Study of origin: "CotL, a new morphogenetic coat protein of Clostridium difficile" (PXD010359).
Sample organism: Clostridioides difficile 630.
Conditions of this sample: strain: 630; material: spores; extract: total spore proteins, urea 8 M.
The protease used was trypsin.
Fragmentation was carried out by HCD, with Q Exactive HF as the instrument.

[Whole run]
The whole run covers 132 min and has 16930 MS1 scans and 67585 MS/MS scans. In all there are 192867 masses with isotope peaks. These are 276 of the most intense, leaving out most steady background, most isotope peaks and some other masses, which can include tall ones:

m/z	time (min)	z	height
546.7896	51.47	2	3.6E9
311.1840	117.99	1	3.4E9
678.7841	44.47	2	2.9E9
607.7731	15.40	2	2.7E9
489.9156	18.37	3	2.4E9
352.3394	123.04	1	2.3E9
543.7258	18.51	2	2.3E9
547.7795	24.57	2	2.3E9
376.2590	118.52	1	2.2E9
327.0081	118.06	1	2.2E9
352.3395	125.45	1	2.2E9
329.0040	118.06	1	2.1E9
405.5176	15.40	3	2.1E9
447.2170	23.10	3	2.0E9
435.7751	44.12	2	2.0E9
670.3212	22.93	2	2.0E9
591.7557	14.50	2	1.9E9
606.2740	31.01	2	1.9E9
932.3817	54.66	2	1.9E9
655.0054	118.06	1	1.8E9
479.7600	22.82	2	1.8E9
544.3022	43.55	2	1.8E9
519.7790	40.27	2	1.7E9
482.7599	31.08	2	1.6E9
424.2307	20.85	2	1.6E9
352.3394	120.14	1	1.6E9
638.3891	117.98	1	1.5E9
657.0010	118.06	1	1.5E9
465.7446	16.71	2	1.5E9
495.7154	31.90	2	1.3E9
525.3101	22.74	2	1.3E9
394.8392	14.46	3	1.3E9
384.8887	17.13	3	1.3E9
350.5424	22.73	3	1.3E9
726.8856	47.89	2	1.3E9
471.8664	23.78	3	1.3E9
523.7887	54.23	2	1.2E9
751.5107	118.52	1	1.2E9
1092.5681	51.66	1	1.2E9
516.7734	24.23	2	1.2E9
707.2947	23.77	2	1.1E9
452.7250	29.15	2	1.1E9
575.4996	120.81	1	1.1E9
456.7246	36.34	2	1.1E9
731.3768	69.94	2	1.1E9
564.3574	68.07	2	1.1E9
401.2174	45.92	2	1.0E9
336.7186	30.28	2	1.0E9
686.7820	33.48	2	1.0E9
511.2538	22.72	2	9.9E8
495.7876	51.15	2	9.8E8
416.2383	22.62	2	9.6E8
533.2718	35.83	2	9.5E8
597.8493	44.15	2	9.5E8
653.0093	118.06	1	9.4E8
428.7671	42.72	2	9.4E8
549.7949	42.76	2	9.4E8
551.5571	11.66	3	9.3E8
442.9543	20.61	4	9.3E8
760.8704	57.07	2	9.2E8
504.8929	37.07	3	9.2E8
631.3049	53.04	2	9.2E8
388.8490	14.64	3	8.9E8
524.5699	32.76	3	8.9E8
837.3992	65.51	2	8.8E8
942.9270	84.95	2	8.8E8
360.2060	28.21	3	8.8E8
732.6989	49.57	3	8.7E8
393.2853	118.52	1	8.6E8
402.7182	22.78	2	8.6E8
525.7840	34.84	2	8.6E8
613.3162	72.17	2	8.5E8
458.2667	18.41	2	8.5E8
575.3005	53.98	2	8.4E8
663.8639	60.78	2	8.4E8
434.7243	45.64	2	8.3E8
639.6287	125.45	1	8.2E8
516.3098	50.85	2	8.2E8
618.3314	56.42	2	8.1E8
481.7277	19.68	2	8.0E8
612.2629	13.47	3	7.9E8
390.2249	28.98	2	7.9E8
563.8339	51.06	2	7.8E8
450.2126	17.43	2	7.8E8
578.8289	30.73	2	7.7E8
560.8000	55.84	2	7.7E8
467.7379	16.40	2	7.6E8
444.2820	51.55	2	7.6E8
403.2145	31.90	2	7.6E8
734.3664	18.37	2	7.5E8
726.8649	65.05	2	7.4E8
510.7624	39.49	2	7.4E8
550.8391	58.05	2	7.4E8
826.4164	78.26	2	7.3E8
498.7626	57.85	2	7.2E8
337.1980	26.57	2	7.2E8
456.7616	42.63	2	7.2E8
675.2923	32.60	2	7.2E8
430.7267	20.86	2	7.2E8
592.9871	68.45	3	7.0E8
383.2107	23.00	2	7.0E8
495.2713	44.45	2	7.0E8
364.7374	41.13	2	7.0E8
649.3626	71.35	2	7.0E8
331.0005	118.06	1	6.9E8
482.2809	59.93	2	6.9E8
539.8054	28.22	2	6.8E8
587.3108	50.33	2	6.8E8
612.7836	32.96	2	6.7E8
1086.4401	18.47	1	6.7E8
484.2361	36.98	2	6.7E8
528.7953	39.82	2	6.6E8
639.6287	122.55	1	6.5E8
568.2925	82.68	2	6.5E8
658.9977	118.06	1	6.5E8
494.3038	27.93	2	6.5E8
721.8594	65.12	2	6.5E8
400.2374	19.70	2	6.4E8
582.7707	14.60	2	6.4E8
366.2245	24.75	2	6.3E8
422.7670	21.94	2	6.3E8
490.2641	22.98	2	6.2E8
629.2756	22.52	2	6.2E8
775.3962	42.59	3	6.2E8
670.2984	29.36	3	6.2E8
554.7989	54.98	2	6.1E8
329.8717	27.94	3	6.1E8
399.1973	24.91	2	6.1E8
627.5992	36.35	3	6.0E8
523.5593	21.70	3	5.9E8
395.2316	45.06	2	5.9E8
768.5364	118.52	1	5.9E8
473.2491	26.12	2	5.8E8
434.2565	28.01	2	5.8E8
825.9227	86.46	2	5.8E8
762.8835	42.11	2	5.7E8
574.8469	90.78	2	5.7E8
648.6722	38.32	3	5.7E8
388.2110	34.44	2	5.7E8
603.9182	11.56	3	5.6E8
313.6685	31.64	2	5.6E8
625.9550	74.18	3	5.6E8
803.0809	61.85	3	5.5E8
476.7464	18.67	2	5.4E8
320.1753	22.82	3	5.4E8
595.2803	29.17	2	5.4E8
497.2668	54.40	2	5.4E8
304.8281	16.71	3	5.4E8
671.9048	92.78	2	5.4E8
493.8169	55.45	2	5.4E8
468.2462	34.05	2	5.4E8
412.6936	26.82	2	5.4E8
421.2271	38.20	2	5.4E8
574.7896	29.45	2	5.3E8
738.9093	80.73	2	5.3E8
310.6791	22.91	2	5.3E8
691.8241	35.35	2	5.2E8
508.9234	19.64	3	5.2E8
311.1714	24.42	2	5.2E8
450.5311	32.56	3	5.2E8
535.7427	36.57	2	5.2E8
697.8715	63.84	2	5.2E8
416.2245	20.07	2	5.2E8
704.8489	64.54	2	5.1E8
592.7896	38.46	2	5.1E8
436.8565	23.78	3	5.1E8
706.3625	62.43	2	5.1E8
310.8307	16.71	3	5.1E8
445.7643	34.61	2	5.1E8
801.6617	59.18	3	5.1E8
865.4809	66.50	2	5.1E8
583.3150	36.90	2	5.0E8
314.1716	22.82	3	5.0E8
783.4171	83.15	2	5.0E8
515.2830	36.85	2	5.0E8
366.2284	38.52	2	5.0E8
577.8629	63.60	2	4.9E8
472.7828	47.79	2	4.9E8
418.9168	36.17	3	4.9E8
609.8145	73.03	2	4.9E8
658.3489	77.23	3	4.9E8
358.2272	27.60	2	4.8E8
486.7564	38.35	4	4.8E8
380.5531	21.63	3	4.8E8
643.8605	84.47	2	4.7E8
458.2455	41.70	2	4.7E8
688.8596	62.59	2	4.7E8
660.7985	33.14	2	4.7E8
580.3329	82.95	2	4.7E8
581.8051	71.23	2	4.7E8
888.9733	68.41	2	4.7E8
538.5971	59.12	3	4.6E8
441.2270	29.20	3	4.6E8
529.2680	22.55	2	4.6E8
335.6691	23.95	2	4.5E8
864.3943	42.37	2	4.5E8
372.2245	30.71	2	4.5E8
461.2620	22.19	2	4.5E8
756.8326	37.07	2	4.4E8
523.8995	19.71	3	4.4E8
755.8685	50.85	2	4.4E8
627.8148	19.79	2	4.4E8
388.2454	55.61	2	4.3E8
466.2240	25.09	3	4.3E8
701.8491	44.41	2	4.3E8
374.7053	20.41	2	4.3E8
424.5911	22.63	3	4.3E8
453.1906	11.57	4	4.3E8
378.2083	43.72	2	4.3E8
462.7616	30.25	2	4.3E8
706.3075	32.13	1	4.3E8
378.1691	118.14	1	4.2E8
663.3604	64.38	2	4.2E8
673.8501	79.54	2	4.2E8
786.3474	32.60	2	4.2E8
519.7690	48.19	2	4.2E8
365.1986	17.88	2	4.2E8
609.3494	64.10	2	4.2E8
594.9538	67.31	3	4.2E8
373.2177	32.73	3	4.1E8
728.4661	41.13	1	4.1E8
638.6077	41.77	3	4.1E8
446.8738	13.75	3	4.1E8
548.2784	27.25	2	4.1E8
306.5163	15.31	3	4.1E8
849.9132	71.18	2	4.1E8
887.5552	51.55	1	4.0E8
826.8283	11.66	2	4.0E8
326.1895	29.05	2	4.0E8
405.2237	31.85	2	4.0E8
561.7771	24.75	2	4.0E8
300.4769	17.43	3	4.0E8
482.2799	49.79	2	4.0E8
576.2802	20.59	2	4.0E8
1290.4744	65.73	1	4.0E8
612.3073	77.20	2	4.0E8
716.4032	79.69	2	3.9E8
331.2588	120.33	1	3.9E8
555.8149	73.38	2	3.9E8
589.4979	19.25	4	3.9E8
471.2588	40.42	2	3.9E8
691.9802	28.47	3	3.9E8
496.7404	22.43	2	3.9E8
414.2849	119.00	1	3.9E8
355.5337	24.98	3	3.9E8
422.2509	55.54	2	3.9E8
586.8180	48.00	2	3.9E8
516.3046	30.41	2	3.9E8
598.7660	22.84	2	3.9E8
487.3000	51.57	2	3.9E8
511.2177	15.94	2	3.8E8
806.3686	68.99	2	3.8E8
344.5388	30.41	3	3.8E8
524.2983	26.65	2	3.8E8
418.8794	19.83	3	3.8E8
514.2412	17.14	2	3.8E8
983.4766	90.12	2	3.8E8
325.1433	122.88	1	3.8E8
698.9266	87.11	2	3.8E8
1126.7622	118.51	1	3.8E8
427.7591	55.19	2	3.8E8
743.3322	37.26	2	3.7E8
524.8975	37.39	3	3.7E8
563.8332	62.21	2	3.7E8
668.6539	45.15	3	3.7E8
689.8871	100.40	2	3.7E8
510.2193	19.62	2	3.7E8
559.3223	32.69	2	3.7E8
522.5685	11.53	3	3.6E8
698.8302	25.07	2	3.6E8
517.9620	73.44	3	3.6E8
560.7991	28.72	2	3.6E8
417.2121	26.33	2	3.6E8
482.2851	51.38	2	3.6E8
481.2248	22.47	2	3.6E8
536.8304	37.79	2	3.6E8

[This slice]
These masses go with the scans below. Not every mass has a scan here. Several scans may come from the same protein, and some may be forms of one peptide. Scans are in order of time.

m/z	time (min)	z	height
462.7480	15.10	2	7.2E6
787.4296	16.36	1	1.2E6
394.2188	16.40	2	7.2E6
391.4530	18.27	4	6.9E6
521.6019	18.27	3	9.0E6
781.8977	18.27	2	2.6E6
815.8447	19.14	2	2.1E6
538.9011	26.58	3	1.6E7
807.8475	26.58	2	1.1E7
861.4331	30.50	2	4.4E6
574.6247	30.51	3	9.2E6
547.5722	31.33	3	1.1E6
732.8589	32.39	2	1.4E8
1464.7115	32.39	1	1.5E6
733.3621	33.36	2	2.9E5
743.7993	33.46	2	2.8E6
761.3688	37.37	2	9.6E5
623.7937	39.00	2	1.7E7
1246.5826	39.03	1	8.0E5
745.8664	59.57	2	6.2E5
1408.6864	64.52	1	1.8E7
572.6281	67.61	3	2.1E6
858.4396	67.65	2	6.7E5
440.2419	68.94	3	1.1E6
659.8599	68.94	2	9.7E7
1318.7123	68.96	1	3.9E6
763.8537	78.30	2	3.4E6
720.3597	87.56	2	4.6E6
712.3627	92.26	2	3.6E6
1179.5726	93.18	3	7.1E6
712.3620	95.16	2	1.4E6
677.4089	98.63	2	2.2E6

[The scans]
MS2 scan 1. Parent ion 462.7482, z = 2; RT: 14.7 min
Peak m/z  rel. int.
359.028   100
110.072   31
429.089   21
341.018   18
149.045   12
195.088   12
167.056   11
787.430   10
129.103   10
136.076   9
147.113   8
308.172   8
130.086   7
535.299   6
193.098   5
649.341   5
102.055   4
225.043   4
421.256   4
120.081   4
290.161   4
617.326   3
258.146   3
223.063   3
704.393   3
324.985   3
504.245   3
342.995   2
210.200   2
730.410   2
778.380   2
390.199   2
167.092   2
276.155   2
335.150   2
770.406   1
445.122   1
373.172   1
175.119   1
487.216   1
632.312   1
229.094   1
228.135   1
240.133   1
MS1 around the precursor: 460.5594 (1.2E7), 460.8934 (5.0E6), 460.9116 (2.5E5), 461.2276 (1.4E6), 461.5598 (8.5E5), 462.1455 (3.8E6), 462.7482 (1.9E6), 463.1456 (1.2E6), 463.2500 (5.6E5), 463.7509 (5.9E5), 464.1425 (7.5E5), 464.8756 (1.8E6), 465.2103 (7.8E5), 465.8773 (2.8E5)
Suggested sequence: HGIINNEK
Conf.: 98%
From: Anaerobic ribonucleoside triphosphate reductase (nrdD, Q18CJ6)
Explained peaks:
110.072  imm. H
195.088  b2+
787.430  y7+
129.103  y1-H2O+
147.113  y1+
308.172  b3+
130.086  y1-NH3+
535.299  b5+
649.341  b6+
102.055  imm. E
421.256  b4+
290.161  b3-H2O+
617.326  y5+
258.146  y2-H2O+
504.245  y4+
730.410  y6+
778.380  b7+
390.199  y3+
167.092  a2+
276.155  y2+
770.406  y7-NH3+
373.172  y3-NH3+
487.216  y4-NH3+
632.312  b6-NH3+

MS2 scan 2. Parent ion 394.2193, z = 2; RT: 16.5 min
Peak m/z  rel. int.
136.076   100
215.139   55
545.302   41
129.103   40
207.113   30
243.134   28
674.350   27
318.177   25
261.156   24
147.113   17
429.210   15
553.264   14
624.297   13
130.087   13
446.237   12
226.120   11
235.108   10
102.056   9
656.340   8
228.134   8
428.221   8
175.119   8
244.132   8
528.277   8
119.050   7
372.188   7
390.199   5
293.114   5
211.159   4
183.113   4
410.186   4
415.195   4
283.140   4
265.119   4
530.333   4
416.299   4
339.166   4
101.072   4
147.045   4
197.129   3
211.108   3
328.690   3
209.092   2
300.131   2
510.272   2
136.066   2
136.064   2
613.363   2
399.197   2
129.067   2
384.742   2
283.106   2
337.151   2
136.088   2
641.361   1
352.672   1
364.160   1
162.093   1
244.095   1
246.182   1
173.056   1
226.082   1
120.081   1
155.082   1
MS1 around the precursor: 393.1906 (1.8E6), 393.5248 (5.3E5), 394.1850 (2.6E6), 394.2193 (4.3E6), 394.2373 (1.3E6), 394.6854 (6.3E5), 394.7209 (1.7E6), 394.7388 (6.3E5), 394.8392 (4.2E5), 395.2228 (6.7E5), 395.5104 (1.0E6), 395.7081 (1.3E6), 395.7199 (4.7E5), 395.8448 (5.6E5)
Suggested sequence: LEVQGNK
Conf.: 99%
From: Anaerobic ribonucleoside triphosphate reductase (nrdD, Q18CJ6)
Explained peaks:
215.139  a2+
545.302  y5+
129.103  y1-H2O+
243.134  b2+
674.350  y6+
318.177  y3+
261.156  y2+
147.113  y1+
429.210  y4-NH3+
624.297  b6-NH3+
130.087  y1-NH3+
446.237  y4+
102.056  imm. E
656.340  y6-H2O+
228.134  int. VQ
244.132  y2-NH3+
528.277  y5-NH3+
101.072  imm. Q
300.131  int. QGN
399.197  int. VQGN

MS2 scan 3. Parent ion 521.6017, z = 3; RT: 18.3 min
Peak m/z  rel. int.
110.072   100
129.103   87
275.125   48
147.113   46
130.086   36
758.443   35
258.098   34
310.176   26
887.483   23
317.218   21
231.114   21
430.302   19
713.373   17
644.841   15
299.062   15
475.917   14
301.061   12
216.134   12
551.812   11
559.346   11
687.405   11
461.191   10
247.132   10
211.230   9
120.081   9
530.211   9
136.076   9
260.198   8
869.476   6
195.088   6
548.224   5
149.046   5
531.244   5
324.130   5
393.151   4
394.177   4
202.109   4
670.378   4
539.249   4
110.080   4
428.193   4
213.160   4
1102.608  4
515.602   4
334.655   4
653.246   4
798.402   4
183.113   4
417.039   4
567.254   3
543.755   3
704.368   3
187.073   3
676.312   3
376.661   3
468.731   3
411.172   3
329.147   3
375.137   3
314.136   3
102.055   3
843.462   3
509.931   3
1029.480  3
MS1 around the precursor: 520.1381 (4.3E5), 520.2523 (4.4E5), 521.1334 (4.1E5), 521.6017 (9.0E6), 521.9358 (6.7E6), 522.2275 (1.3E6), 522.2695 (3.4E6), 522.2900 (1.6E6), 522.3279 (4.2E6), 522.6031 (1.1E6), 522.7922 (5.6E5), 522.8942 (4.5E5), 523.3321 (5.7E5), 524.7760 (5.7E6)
Suggested sequence: HHGESKEAQELGLK
Conf.: 99%
From: Anaerobic ribonucleoside triphosphate reductase (nrdD, Q18CJ6)
Explained peaks:
110.072  imm. H
129.103  y1-H2O+
275.125  b2+
147.113  y1+
130.086  y1-NH3+
758.443  y7+
887.483  y8+
317.218  y3+
430.302  y4+
713.373  y13++
644.841  y12++
475.917  y13+++
216.134  int. SK
551.812  y10++
559.346  y5+
687.405  y6+
461.191  b4+
247.132  a2+
530.211  b5-H2O+
260.198  y2+
869.476  y8-H2O+
195.088  int. HG
548.224  b5+
324.130  int. HGE
394.177  b7-H2O++
670.378  y6-NH3+
1102.608  y10+
515.602  prec-H2O+++
567.254  b10++
704.368  y13-H2O++
187.073  int. GE
676.312  b6+
329.147  int. EAQ
314.136  b3-H2O+
102.055  imm. E

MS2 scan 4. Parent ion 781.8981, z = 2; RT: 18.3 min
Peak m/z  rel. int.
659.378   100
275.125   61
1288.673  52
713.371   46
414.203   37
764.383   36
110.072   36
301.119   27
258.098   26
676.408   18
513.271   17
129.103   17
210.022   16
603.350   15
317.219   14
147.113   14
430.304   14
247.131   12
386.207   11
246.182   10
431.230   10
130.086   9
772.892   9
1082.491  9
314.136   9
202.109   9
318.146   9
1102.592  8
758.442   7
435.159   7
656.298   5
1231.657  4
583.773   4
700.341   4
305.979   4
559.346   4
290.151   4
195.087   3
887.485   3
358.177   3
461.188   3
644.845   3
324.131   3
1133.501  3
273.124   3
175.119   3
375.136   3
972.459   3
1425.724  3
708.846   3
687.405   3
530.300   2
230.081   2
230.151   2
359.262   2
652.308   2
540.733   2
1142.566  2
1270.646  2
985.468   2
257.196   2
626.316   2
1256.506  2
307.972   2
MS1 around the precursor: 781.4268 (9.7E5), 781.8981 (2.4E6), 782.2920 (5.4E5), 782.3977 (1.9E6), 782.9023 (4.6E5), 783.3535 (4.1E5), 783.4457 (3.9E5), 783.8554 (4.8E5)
Same neutral mass as scan 3, at another charge and at about the same time. Recurring here: that scan's y3+, y4+, y5+, y6+, y7+, y8+, y12++ and y13++.
Suggested sequence: HHGESKEAQELGLK
Conf.: 99%
From: Anaerobic ribonucleoside triphosphate reductase (nrdD, Q18CJ6)
Explained peaks:
275.125  b2+
1288.673  y12+
713.371  y13++
110.072  imm. H
129.103  y1-H2O+
317.219  y3+
147.113  y1+
430.304  y4+
247.131  a2+
130.086  y1-NH3+
772.892  prec-H2O++
314.136  b3-H2O+
758.442  y7+
1231.657  y11+
700.341  b13-NH3++
559.346  y5+
195.087  int. HG
887.485  y8+
461.188  b4+
644.845  y12++
324.131  int. HGE
1133.501  b10+
1425.724  y13+
708.846  b13++
687.405  y6+
652.308  b12++

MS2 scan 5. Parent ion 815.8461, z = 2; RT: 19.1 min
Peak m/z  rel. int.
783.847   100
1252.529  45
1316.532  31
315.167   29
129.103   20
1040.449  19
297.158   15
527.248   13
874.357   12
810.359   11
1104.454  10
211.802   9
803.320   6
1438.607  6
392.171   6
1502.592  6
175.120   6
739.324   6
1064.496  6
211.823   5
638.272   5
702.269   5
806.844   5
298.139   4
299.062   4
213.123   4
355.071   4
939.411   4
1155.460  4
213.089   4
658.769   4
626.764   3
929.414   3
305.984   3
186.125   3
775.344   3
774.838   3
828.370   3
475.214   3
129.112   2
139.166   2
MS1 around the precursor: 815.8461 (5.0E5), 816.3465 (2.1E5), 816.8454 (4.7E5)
Suggested sequence: KGEPDTEATYM[Oxidation]GC[Carbamidomethyl]R
Conf.: 99%
From: Anaerobic ribonucleoside triphosphate reductase (nrdD, Q18CJ6)
Explained peaks:
783.847  prec-CH4SO++
1252.529  y11-CH4SO+
1316.532  y11+
315.167  b3+
1040.449  y9-CH4SO+
297.158  b3-H2O+
527.248  b5+
874.357  y7+
810.359  b8-H2O+
1104.454  y9+
803.320  y6+
392.171  y3+
1502.592  y13+
175.120  y1+
739.324  b7-H2O+
638.272  y5-CH4SO+
702.269  y5+
806.844  prec-H2O++
298.139  b3-NH3+
213.089  int. PD
658.769  y11++
626.764  y11-CH4SO++
929.414  b9+
186.125  b2+
828.370  b8+
129.112  imm. R

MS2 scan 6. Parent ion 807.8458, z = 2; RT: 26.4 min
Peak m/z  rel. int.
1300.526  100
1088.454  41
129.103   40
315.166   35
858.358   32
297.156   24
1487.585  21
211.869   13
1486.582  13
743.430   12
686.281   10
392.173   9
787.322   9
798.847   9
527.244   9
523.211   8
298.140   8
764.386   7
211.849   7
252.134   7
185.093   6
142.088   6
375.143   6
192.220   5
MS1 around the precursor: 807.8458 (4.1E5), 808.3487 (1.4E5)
Against scan 5, this peptide measures about 16.00 Da lighter. Recurring here: that scan's b3+, b5+ and y3+. Shifted by that mass: scan 5's y5+ to 686.281, y6+ to 787.322, y7+ to 858.358, y9+ to 1088.454, y11+ to 1300.526.
Suggested sequence: KGEPDTEATYMGC[Carbamidomethyl]R
Conf.: 99%
From: Anaerobic ribonucleoside triphosphate reductase (nrdD, Q18CJ6)
Explained peaks:
1300.526  y11+
1088.454  y9+
315.166  b3+
858.358  y7+
297.156  b3-H2O+
1487.585  y13+ iso1
1486.582  y13+
686.281  y5+
392.173  y3+
787.322  y6+
798.847  prec-H2O++
527.244  b5+
523.211  y4+
298.140  b3-NH3+
375.143  y3-NH3+

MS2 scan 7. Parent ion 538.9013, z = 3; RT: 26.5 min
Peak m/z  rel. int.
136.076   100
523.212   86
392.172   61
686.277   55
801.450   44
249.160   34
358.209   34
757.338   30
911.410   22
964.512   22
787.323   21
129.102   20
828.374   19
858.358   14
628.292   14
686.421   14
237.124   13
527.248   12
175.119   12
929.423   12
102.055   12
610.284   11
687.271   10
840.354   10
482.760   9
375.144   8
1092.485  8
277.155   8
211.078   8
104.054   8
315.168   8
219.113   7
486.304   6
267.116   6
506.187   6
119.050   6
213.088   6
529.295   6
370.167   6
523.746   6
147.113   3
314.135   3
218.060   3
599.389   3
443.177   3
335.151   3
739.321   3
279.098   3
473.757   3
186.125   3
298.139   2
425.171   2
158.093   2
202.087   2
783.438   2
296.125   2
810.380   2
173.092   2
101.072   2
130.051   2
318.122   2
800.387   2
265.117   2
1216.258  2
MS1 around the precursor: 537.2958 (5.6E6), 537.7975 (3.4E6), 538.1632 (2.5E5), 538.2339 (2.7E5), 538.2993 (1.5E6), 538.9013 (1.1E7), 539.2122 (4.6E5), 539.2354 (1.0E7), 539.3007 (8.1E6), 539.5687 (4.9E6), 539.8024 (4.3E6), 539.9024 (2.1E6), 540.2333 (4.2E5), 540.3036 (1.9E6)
Same neutral mass as scan 6, in a different charge state and at about the same time. Recurring here: scan 6's b3+, b5+, y3+, y4+, y5+, y6+ and y7+.
Suggested sequence: KGEPDTEATYMGC[Carbamidomethyl]R
Conf.: 99%
From: Anaerobic ribonucleoside triphosphate reductase (nrdD, Q18CJ6)
Explained peaks:
136.076  imm. Y
523.212  y4+
392.172  y3+
686.277  y5+
757.338  b7+
911.410  b9-H2O+
787.323  y6+
828.374  b8+
858.358  y7+
628.292  b6+
237.124  int. TY-CO
527.248  b5+
175.119  y1+
929.423  b9+
102.055  imm. E
610.284  b6-H2O+
840.354  y7-H2O+
375.144  y3-NH3+
1092.485  b10+
104.054  imm. M
315.168  b3+
506.187  y4-NH3+
213.088  int. PD
370.167  b7-H2O++
314.135  int. PDT
218.060  int. GC[Carbamidomethyl]
443.177  int. EPDT
335.151  y2+
739.321  b7-H2O+
186.125  b2+
298.139  b3-NH3+
158.093  y1-NH3+
296.125  int. PDT-H2O
173.092  int. AT
318.122  y2-NH3+
265.117  int. TY
Probably mixed in: IYDSLKPGGK (2+, m/z 539.30): y1+ 147.113, b2+ 277.155, y4+ 358.209, y5+ 486.304, y6+ 599.389, y7+ 686.421, y8+ 801.450, y9+ 964.512

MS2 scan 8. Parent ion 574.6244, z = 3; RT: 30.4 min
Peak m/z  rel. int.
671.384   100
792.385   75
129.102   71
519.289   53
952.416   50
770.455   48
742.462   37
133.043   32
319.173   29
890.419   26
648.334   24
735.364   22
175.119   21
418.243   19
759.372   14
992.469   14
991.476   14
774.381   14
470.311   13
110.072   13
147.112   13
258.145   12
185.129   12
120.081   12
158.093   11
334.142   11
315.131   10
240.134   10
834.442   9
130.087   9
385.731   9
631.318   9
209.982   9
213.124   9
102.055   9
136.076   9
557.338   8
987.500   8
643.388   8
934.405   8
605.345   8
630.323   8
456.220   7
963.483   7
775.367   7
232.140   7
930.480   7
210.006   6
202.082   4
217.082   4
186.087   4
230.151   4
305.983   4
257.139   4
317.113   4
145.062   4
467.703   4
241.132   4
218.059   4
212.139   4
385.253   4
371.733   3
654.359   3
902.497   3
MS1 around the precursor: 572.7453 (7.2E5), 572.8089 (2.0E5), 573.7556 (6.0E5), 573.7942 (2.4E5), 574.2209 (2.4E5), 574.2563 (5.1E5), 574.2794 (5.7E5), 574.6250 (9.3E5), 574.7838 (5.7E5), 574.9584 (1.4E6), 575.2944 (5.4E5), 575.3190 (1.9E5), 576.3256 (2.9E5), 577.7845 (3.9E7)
Suggested sequence: TRVLSNVC[Carbamidomethyl]GSETVSGR
Conf.: 99%
From: Anaerobic ribonucleoside triphosphate reductase (nrdD, Q18CJ6)
Explained peaks:
671.384  b6+
792.385  y8+
519.289  y5+
952.416  y9+
770.455  b7+
742.462  a7+
133.043  imm. C(cam)
319.173  y3+
648.334  y6+
735.364  y7+
175.119  y1+
418.243  y4+
774.381  b15++
470.311  b4+
158.093  y1-NH3+
385.731  b7++
102.055  imm. E
557.338  b5+
987.500  b9+
643.388  a6+
934.405  y9-H2O+
630.323  y6-H2O+
775.367  y8-NH3+
232.140  y2+
930.480  b8+
202.082  int. SN
217.082  int. SE
145.062  int. GS
467.703  y9-H2O++
241.132  b2-NH3+
218.059  int. C[Carbamidomethyl]G
654.359  b6-NH3+

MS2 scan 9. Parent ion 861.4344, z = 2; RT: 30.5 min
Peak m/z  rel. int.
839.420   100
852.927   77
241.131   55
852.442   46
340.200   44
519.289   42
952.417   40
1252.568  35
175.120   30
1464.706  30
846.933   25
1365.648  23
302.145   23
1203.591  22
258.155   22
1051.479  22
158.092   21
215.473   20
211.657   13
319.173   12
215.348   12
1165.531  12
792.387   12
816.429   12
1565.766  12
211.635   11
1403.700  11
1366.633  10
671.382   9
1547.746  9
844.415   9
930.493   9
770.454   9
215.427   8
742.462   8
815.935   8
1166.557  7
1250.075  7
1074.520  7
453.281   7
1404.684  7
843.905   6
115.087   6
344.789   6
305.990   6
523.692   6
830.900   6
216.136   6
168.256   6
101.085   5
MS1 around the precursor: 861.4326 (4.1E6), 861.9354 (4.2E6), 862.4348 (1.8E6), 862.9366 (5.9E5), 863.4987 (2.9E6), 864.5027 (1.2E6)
Same neutral mass as scan 8, at another charge and at about the same time. The peaks in common include scan 8's b6+, b7+, b8+, y1+, y3+, y5+, y8+ and y9+.
Suggested sequence: TRVLSNVC[Carbamidomethyl]GSETVSGR
Conf.: 99%
From: Anaerobic ribonucleoside triphosphate reductase (nrdD, Q18CJ6)
Explained peaks:
852.927  prec-NH3++
241.131  b2-NH3+
852.442  prec-H2O++
340.200  b3-NH3+
519.289  y5+
952.417  y9+
1252.568  y12+
175.120  y1+
1464.706  y14+
1365.648  y13+
302.145  y3-NH3+
1203.591  b11+
258.155  b2+
1051.479  y10+
158.092  y1-NH3+
319.173  y3+
1165.531  y11+
792.387  y8+
1403.700  b13+
671.382  b6+
1547.746  b15+
930.493  b8+
770.454  b7+
742.462  a7+
1074.520  b10+
453.281  b4-NH3+

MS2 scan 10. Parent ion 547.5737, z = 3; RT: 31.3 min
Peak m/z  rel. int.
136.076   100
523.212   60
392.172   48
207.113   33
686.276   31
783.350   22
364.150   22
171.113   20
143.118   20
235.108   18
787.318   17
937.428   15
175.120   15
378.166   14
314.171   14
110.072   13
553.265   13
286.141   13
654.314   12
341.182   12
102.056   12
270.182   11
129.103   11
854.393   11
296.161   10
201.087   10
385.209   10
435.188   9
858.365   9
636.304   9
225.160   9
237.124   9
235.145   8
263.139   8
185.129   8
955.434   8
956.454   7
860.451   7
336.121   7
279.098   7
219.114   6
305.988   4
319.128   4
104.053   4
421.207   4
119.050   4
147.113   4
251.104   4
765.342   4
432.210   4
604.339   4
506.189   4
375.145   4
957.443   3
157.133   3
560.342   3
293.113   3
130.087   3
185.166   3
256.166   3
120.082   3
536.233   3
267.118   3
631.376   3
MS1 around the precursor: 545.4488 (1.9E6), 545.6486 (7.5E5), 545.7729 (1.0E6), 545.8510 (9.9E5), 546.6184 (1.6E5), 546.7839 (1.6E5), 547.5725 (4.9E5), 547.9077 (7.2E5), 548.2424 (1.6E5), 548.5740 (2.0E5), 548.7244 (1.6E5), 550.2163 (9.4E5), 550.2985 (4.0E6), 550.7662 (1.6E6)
Compared with scan 7, the neutral mass is about 26.02 Da heavier. Shared peaks include scan 7's y1+, y3+, y4+, y5+, y6+ and y7+. Moved by the same mass: scan 7's b3+ to 341.182, b5+ to 553.265, b6+ to 654.314, b7+ to 783.350, b8+ to 854.393.
Suggested sequence: [Delta:H(2)C(2)]-KGEPDTEATYMGC[Carbamidomethyl]R
Conf.: 50%
Also possible: something unlisted, 50%
From: Anaerobic ribonucleoside triphosphate reductase (nrdD, Q18CJ6), if the peptide is right
Explained peaks:
136.076  imm. Y
523.212  y4+
392.172  y3+
686.276  y5+
783.350  b7+
787.318  y6+
937.428  b9-H2O+
175.120  y1+
553.265  b5+
654.314  b6+
341.182  b3+
102.056  imm. E
854.393  b8+
201.087  int. EA
858.365  y7+
636.304  b6-H2O+
955.434  b9+
104.053  imm. M
421.207  b4-NH3+
765.342  b7-H2O+
506.189  y4-NH3+
375.145  y3-NH3+
536.233  b5-NH3+

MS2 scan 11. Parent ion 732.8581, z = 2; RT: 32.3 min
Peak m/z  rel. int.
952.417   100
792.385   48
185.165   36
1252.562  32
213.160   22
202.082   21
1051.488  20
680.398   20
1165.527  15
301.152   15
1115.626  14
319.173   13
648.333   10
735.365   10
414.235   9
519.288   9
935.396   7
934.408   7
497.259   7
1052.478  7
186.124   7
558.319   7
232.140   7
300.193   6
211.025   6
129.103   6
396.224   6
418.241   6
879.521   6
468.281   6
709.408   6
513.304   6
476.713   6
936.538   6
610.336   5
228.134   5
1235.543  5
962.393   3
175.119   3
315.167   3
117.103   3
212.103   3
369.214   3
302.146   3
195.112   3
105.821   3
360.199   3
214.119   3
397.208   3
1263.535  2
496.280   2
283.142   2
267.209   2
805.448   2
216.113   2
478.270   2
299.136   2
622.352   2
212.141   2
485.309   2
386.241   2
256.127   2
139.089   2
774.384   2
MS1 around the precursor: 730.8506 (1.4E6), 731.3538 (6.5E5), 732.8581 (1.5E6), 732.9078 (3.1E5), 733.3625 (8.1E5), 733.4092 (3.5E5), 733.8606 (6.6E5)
Against scan 8, the neutral mass is about 257.15 Da lighter. Shared peaks include scan 8's y2+, y3+, y4+, y5+, y6+, y7+, y8+ and y9+. Shifted by that mass: scan 8's b4+ to 213.160 (b2+ here), b5+ to 300.193 (b3+ here), b6+ to 414.235 (b4+ here), b7+ to 513.304 (b5+ here).
Suggested sequence: VLSNVC[Carbamidomethyl]GSETVSGR
Conf.: 99%
From: Anaerobic ribonucleoside triphosphate reductase (nrdD, Q18CJ6)
Explained peaks:
952.417  y9+
792.385  y8+
185.165  a2+
1252.562  y12+
213.160  b2+
202.082  int. SN
1051.488  y10+
1165.527  y11+
301.152  int. SNV
319.173  y3+
648.333  y6+
735.365  y7+
414.235  b4+
519.288  y5+
935.396  y9-NH3+
934.408  y9-H2O+
186.124  int. NV-CO
232.140  y2+
300.193  b3+
396.224  b4-H2O+
418.241  y4+
513.304  b5+
476.713  y9++
1235.543  y12-NH3+
175.119  y1+
315.167  int. LSN
302.146  y3-NH3+
214.119  int. NV
397.208  b4-NH3+
496.280  b5-NH3+
283.142  int. SNV-H2O
485.309  a5+
386.241  a4+

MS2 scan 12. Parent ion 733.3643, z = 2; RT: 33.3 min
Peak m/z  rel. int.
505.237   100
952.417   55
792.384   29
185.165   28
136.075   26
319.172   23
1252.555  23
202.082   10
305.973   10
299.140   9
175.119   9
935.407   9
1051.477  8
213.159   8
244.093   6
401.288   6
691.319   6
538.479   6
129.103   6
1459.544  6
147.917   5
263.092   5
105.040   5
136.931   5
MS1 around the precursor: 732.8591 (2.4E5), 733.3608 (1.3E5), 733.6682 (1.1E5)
Suggested sequence: VLSNVC[Carbamidomethyl]GSETVSGR with an M+1 precursor
Conf.: 90%
From: Anaerobic ribonucleoside triphosphate reductase (nrdD, Q18CJ6)
Explained peaks:
952.417  y9+
792.384  y8+
185.165  a2+
319.172  y3+
1252.555  y12+
202.082  int. SN
175.119  y1+
935.407  y9-NH3+
1051.477  y10+
213.159  b2+

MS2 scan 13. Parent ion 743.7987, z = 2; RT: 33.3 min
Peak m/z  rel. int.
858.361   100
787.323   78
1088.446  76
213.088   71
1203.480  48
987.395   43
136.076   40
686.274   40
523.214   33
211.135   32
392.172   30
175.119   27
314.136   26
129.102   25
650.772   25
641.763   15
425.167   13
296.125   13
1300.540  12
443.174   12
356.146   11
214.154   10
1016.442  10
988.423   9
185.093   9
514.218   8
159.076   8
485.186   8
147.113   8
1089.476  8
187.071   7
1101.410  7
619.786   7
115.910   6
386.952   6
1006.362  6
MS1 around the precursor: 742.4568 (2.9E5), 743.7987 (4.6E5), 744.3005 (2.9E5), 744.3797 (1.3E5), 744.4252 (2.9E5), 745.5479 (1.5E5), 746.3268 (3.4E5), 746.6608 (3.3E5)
Compared with scan 6, the neutral mass is about 128.09 Da lighter. Shared peaks include scan 6's y3+, y4+, y5+, y6+, y7+, y9+ and y11+. Moved by the same mass: that scan's b3+ to 187.071 (b2+ here).
Suggested sequence: GEPDTEATYMGC[Carbamidomethyl]R
Conf.: 99%
From: Anaerobic ribonucleoside triphosphate reductase (nrdD, Q18CJ6)
Explained peaks:
858.361  y7+
787.323  y6+
1088.446  y9+
213.088  int. PD
1203.480  y10+
987.395  y8+
136.076  imm. Y
686.274  y5+
523.214  y4+
392.172  y3+
175.119  y1+
314.136  int. PDT
650.772  y11++
641.763  y11-H2O++
296.125  int. PDT-H2O
1300.540  y11+
185.093  int. PD-CO
514.218  int. PDTEA
159.076  a2+
187.071  b2+

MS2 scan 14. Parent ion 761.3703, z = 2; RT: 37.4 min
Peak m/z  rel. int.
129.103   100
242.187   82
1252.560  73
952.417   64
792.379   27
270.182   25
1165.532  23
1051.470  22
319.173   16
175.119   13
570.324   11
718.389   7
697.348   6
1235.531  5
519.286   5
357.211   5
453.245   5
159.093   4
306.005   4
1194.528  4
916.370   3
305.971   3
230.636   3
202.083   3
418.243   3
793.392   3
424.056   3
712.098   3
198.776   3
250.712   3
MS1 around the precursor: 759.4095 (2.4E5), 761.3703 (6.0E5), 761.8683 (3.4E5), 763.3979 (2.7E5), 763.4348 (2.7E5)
Compared with scan 11, the neutral mass is about 57.02 Da heavier. Shared peaks include that scan's y3+, y4+, y5+, y8+, y9+, y10+, y11+ and y12+. Moved by the same mass: scan 11's b2+ to 270.182, b3+ to 357.211, b5+ to 570.324.
Suggested sequence: [Carbamidomethyl]-VLSNVC[Carbamidomethyl]GSETVSGR
Conf.: 60%
Also possible: something unlisted, 40%
From: Anaerobic ribonucleoside triphosphate reductase (nrdD, Q18CJ6), if the peptide is right
Explained peaks:
129.103  a1+
242.187  a2+
1252.560  y12+
952.417  y9+
792.379  y8+
270.182  b2+
1165.532  y11+
1051.470  y10+
319.173  y3+
175.119  y1+
570.324  b5+
1235.531  y12-NH3+
519.286  y5+
357.211  b3+
453.245  b4-H2O+
202.083  int. SN
418.243  y4+

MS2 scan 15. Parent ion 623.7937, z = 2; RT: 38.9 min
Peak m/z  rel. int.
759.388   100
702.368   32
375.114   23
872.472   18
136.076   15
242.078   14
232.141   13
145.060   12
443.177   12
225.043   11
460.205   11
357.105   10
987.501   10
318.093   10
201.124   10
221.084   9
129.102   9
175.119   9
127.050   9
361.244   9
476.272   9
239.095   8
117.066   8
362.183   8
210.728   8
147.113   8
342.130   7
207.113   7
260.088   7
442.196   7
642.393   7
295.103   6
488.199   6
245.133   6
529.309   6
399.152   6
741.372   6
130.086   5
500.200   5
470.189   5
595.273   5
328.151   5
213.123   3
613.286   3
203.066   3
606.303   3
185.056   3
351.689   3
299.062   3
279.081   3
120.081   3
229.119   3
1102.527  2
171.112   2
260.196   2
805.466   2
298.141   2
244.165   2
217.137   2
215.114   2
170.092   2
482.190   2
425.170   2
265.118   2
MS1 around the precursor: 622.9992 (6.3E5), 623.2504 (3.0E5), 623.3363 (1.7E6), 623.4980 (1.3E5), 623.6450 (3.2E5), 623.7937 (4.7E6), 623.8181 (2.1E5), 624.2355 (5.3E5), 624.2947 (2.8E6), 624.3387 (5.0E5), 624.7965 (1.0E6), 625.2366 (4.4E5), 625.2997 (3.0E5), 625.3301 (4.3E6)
Suggested sequence: GSDDLGPEDTLK
Conf.: 99%
From: Anaerobic ribonucleoside triphosphate reductase (nrdD, Q18CJ6)
Explained peaks:
759.388  y7+
702.368  y6+
375.114  b4+
872.472  y8+
242.078  b3-H2O+
145.060  b2+
443.177  int. PEDT
460.205  a5+
357.105  b4-H2O+
987.501  y9+
318.093  int. SDD
201.124  int. DL-CO
129.102  y1-H2O+
127.050  b2-H2O+
361.244  y3+
476.272  y4+
117.066  a2+
147.113  y1+
342.130  int. PED
260.088  b3+
488.199  b5+
399.152  int. GPED
741.372  y7-H2O+
130.086  y1-NH3+
470.189  b5-H2O+
203.066  int. SD
185.056  int. SD-H2O
351.689  y6++
229.119  int. DL
1102.527  y10+
171.112  int. LG
260.196  y2+

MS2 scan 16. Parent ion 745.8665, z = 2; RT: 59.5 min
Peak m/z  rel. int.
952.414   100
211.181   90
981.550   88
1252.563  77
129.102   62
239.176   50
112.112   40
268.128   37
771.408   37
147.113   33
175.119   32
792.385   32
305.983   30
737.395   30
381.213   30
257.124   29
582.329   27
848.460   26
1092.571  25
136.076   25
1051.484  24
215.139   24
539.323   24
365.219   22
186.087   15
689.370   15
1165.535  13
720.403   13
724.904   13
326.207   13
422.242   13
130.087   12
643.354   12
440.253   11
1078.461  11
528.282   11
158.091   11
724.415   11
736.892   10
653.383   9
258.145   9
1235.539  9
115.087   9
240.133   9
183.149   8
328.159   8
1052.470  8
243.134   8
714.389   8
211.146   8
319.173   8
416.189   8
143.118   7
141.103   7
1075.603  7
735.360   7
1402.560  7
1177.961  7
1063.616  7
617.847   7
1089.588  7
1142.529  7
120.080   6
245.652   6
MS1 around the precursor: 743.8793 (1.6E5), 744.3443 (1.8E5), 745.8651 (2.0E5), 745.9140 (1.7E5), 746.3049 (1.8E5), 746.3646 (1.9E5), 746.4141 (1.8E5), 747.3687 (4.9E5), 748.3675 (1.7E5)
Against scan 11, the neutral mass is about 26.02 Da heavier. The peaks in common include that scan's y1+, y3+, y7+, y8+, y9+, y10+, y11+ and y12+. Shifted by that mass: that scan's b2+ to 239.176, b3+ to 326.207, b4+ to 440.253, b5+ to 539.323.
Suggested sequence: [Delta:H(2)C(2)]-VLSNVC[Carbamidomethyl]GSETVSGR
Conf.: 80%
Also possible: something unlisted, 20%
From: Anaerobic ribonucleoside triphosphate reductase (nrdD, Q18CJ6), if the peptide is right
Explained peaks:
952.414  y9+
211.181  a2+
1252.563  y12+
239.176  b2+
175.119  y1+
792.385  y8+
1051.484  y10+
539.323  b5+
1165.535  y11+
326.207  b3+
422.242  b4-H2O+
440.253  b4+
158.091  y1-NH3+
1235.539  y12-NH3+
319.173  y3+
735.360  y7+

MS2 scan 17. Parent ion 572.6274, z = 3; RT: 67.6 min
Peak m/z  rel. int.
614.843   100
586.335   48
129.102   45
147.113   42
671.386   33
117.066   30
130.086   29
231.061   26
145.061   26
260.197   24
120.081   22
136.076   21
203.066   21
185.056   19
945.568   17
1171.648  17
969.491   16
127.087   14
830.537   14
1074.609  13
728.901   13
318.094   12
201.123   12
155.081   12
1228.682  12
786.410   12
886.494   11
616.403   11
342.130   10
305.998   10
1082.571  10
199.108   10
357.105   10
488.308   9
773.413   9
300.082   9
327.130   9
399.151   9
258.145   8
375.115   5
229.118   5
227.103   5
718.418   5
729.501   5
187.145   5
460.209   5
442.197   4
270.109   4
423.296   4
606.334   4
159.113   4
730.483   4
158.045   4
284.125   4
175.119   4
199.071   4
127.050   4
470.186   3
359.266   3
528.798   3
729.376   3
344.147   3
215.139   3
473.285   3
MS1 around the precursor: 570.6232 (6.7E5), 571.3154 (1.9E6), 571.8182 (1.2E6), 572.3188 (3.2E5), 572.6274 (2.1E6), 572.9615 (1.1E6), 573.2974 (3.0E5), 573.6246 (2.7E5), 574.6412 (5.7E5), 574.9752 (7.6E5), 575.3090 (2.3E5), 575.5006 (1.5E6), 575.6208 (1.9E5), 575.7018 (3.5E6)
Against scan 15, the neutral mass is about 469.29 Da heavier. Recurring here: that scan's b2+, b4+, y1+ and y2+. Moved by the same mass, divided by the ion's charge: scan 15's y3+ to 830.537 (y7+ here), y4+ to 945.568 (y8+ here), y6+ to 1171.648 (y10+ here), y6++ to 586.335 (y10++ here), y7+ to 1228.682 (y11+ here).
Suggested sequence: GSDDLGPEDTLKEVIK
Conf.: 99%
From: Anaerobic ribonucleoside triphosphate reductase (nrdD, Q18CJ6)
Explained peaks:
614.843  y11++
586.335  y10++
129.102  y1-H2O+
147.113  y1+
671.386  y12++
117.066  a2+
130.086  y1-NH3+
231.061  int. DD
145.061  b2+
260.197  y2+
203.066  int. SD
185.056  int. SD-H2O
945.568  y8+
1171.648  y10+
127.087  int. GP-CO
830.537  y7+
1074.609  y9+
728.901  y13++
318.094  int. SDD
201.123  int. DL-CO
155.081  int. GP
1228.682  y11+
786.410  y14++
616.403  y5+
342.130  int. PED
199.108  int. PE-CO
357.105  b4-H2O+
488.308  y4+
300.082  int. SDD-H2O
399.151  int. GPED
258.145  int. KE
375.115  b4+
229.118  int. DL
227.103  int. PE
187.145  int. TL-CO
606.334  y11-NH3++
284.125  int. GPE
127.050  b2-H2O+
470.186  b5-H2O+
359.266  y3+
528.798  y9-H2O++
344.147  int. DDL
215.139  int. TL
473.285  y8++

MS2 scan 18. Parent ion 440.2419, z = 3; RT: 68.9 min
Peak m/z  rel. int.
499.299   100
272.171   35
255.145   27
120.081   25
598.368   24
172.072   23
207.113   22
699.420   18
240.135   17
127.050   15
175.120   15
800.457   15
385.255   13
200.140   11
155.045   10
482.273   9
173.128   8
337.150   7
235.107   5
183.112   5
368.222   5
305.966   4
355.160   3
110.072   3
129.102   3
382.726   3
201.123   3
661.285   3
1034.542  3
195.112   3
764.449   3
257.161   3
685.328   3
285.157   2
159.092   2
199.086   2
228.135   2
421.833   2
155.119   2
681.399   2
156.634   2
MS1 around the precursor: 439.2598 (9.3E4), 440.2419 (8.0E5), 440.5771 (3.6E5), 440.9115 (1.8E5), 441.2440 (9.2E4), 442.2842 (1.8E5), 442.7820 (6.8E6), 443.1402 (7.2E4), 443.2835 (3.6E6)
Suggested sequence: GNISFTTVNLPR
Conf.: 99%
From: Anaerobic ribonucleoside triphosphate reductase (nrdD, Q18CJ6)
Explained peaks:
499.299  y4+
272.171  y2+
255.145  y2-NH3+
120.081  imm. F
598.368  y5+
172.072  b2+
207.113  int. SF-CO
699.420  y6+
175.120  y1+
800.457  y7+
385.255  y3+
200.140  int. NI-CO
155.045  b2-NH3+
482.273  y4-NH3+
173.128  int. IS-CO
235.107  int. SF
183.112  int. IS-H2O
355.160  b4-NH3+
201.123  int. IS
1034.542  y9+
257.161  a3+
285.157  b3+
228.135  int. NI
681.399  y6-H2O+

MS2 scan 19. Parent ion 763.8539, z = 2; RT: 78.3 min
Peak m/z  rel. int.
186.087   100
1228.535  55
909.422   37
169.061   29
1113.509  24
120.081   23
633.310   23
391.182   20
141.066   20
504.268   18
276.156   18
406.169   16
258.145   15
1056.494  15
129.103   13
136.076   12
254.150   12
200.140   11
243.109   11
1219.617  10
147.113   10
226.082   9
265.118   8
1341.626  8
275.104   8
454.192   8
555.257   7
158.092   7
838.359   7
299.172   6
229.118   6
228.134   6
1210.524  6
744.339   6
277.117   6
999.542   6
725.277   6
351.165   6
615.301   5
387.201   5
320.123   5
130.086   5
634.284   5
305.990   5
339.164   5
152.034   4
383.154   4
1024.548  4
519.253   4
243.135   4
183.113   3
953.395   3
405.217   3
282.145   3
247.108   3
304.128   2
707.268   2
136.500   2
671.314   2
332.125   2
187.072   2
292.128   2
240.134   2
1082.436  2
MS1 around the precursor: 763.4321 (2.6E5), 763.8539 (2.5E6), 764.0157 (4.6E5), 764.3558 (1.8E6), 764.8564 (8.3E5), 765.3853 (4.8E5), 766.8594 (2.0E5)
Suggested sequence: ANLDGFFEELDEK
Conf.: 99%
From: Anaerobic ribonucleoside triphosphate reductase (nrdD, Q18CJ6)
Explained peaks:
186.087  b2+
1228.535  y10+
909.422  y7+
169.061  b2-NH3+
1113.509  y9+
120.081  imm. F
633.310  y5+
391.182  y3+
504.268  y4+
276.156  y2+
258.145  y2-H2O+
1056.494  y8+
129.103  y1-H2O+
200.140  int. NL-CO
147.113  y1+
1341.626  y11+
454.192  b5-NH3+
158.092  a2+
299.172  b3+
229.118  int. LD
228.134  int. NL
1210.524  y10-H2O+
744.339  y6-H2O+
277.117  int. FE
615.301  y5-H2O+
320.123  int. DGF
130.086  y1-NH3+
243.135  int. EL
282.145  b3-NH3+
671.314  y11++

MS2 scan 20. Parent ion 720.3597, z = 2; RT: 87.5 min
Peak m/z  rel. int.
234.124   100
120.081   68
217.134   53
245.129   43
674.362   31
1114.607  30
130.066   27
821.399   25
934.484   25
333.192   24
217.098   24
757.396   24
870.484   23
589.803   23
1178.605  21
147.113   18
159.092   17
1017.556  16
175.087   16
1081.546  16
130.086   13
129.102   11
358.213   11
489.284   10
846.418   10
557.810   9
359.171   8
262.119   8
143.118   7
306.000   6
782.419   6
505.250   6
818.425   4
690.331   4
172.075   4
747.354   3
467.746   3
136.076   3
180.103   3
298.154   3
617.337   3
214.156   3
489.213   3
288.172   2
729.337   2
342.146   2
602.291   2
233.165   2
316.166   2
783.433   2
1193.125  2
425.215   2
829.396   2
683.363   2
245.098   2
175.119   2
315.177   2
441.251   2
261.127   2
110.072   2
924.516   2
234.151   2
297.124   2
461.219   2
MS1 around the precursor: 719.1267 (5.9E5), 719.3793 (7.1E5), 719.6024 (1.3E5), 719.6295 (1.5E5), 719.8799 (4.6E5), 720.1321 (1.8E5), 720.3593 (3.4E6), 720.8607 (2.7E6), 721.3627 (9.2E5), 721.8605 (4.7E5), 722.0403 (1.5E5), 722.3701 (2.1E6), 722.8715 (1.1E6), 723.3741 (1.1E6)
Suggested sequence: NFPFLM[Oxidation]GQGVWK
Conf.: 99%
From: Anaerobic ribonucleoside triphosphate reductase (nrdD, Q18CJ6)
Explained peaks:
234.124  a2+
120.081  imm. F
217.134  int. FP-CO
245.129  int. FP
674.362  y6+
1114.607  y10-CH4SO+
821.399  y7+
934.484  y8+
333.192  y2+
757.396  y7-CH4SO+
870.484  y8-CH4SO+
589.803  y10++
1178.605  y10+
147.113  y1+
159.092  imm. W
1017.556  y9-CH4SO+
1081.546  y9+
130.086  y1-NH3+
129.102  y1-H2O+
358.213  int. PFL
489.284  y4+
557.810  y10-CH4SO++
359.171  b3+
262.119  b2+
505.250  int. PFLM[Oxidation]
690.331  int. PFLM[Oxidation]GQ
467.746  y8++
617.337  y5+
489.213  b4-NH3+
342.146  b3-NH3+
602.291  b5-NH3+
316.166  y2-NH3+
261.127  int. LM[Oxidation]

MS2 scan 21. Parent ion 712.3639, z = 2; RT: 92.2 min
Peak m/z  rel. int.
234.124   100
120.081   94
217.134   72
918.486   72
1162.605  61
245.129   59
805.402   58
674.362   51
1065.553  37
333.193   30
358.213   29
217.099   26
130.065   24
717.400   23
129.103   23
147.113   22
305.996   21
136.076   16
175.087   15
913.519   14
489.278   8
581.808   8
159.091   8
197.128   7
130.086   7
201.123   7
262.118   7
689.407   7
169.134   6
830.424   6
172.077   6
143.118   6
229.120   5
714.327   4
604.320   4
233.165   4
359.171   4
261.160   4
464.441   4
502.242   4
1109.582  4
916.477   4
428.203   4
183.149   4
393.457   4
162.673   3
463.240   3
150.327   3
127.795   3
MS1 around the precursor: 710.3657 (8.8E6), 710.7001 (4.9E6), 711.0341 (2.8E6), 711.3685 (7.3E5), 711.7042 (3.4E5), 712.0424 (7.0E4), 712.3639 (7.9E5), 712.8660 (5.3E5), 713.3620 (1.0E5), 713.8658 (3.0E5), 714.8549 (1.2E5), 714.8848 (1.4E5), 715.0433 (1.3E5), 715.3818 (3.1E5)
Relative to scan 20, this peptide measures about 15.99 Da lighter. Recurring here: scan 20's b2+, b3+, y1+, y2+, y4+ and y6+. Shifted by that mass, divided by the ion's charge: that scan's y7+ to 805.402, y8+ to 918.486, y9+ to 1065.553, y10+ to 1162.605, y10++ to 581.808.
Suggested sequence: NFPFLMGQGVWK
Conf.: 99%
From: Anaerobic ribonucleoside triphosphate reductase (nrdD, Q18CJ6)
Explained peaks:
234.124  a2+
120.081  imm. F
217.134  int. FP-CO
918.486  y8+
1162.605  y10+
245.129  int. FP
805.402  y7+
674.362  y6+
1065.553  y9+
333.193  y2+
358.213  int. PFL
129.103  y1-H2O+
147.113  y1+
489.278  y4+
581.808  y10++
159.091  imm. W
130.086  y1-NH3+
262.118  b2+
233.165  int. FL-CO
359.171  b3+
261.160  int. FL

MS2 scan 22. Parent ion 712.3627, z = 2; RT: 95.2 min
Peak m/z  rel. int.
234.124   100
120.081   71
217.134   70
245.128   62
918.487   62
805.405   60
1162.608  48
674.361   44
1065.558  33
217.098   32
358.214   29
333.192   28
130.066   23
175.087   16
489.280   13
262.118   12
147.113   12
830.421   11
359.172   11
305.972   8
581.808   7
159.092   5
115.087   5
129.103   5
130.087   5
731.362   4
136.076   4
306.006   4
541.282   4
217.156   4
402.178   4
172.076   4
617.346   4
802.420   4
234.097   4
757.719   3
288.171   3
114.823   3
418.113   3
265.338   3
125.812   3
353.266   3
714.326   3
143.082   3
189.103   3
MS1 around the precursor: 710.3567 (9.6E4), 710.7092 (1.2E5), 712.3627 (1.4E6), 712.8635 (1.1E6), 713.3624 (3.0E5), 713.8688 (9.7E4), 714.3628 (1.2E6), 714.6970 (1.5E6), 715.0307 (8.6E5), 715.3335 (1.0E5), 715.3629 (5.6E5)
Same precursor as scan 21, but 3 min later. Shared peaks include scan 21's y2+, y4+, y6+, y7+, y8+, y9+, y10+ and y10++.
Suggested sequence: NFPFLMGQGVWK
Conf.: 99%
From: Anaerobic ribonucleoside triphosphate reductase (nrdD, Q18CJ6)
Explained peaks:
234.124  a2+
120.081  imm. F
217.134  int. FP-CO
245.128  int. FP
918.487  y8+
805.405  y7+
1162.608  y10+
674.361  y6+
1065.558  y9+
358.214  int. PFL
333.192  y2+
489.280  y4+
262.118  b2+
147.113  y1+
359.172  b3+
581.808  y10++
159.092  imm. W
129.103  y1-H2O+
130.087  y1-NH3+
617.346  y5+

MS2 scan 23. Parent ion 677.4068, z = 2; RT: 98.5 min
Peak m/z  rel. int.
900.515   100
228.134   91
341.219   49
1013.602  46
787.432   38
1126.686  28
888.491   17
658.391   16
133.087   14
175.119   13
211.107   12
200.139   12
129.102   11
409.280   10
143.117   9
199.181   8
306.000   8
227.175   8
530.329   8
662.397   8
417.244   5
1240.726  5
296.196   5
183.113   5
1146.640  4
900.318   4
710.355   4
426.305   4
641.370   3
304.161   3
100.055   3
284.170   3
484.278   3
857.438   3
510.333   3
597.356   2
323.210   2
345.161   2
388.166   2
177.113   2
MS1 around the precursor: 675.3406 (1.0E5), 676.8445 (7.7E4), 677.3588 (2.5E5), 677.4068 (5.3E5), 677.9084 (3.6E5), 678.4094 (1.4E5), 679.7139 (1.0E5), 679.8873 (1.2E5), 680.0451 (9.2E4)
Suggested sequence: INLIIEQLLER
Conf.: 99%
From: Anaerobic ribonucleoside triphosphate reductase (nrdD, Q18CJ6)
Explained peaks:
900.515  y7+
228.134  b2+
341.219  b3+
1013.602  y8+
787.432  y6+
1126.686  y9+
658.391  y5+
175.119  y1+
211.107  b2-NH3+
200.139  a2+
199.181  int. LI-CO
227.175  int. LI
530.329  y4+
417.244  y3+
1240.726  y10+
641.370  y5-NH3+
304.161  y2+
484.278  int. IIEQ
323.210  b3-H2O+

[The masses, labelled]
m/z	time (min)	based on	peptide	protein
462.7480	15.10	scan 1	HGIINNEK	nrdD
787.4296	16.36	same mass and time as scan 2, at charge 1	LEVQGNK	nrdD
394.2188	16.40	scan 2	LEVQGNK	nrdD
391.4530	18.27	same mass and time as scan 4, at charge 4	HHGESKEAQELGLK	nrdD
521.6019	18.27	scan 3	HHGESKEAQELGLK	nrdD
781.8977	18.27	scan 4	HHGESKEAQELGLK	nrdD
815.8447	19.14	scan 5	KGEPDTEATYM[Oxidation]GC[Carbamidomethyl]R	nrdD
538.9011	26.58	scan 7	KGEPDTEATYMGC[Carbamidomethyl]R	nrdD
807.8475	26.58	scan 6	KGEPDTEATYMGC[Carbamidomethyl]R	nrdD
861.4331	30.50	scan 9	TRVLSNVC[Carbamidomethyl]GSETVSGR	nrdD
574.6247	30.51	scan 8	TRVLSNVC[Carbamidomethyl]GSETVSGR	nrdD
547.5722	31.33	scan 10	[Delta:H(2)C(2)]-KGEPDTEATYMGC[Carbamidomethyl]R (uncertain)	nrdD, if the peptide is right
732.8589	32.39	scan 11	VLSNVC[Carbamidomethyl]GSETVSGR	nrdD
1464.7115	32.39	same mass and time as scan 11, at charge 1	VLSNVC[Carbamidomethyl]GSETVSGR	nrdD
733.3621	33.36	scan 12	VLSNVC[Carbamidomethyl]GSETVSGR with an M+1 precursor	nrdD
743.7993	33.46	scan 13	GEPDTEATYMGC[Carbamidomethyl]R	nrdD
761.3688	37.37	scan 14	[Carbamidomethyl]-VLSNVC[Carbamidomethyl]GSETVSGR (uncertain)	nrdD, if the peptide is right
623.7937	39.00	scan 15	GSDDLGPEDTLK	nrdD
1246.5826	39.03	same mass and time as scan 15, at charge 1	GSDDLGPEDTLK	nrdD
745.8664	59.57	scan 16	[Delta:H(2)C(2)]-VLSNVC[Carbamidomethyl]GSETVSGR (uncertain)	nrdD, if the peptide is right
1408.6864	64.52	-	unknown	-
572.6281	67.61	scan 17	GSDDLGPEDTLKEVIK	nrdD
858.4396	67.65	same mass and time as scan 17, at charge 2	GSDDLGPEDTLKEVIK	nrdD
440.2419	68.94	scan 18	GNISFTTVNLPR	nrdD
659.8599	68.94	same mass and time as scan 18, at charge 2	GNISFTTVNLPR	nrdD
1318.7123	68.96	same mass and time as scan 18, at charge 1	GNISFTTVNLPR	nrdD
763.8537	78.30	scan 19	ANLDGFFEELDEK	nrdD
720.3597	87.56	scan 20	NFPFLM[Oxidation]GQGVWK	nrdD
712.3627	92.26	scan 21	NFPFLMGQGVWK	nrdD
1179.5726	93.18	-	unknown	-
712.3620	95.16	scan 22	NFPFLMGQGVWK	nrdD
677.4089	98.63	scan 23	INLIIEQLLER	nrdD

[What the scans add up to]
- Scans 1, 2, 3, 4, 5, 6, 7, 8, 9, 11, 12, 13, 15, 17, 18, 19, 20, 21, 22 and 23: 13 peptides of Anaerobic ribonucleoside triphosphate reductase (nrdD, Q18CJ6). These scans cover residues 446-487, 492-530, 534-561 and 583-596 of its 783 residues. Scans 10, 14 and 16 may belong here too.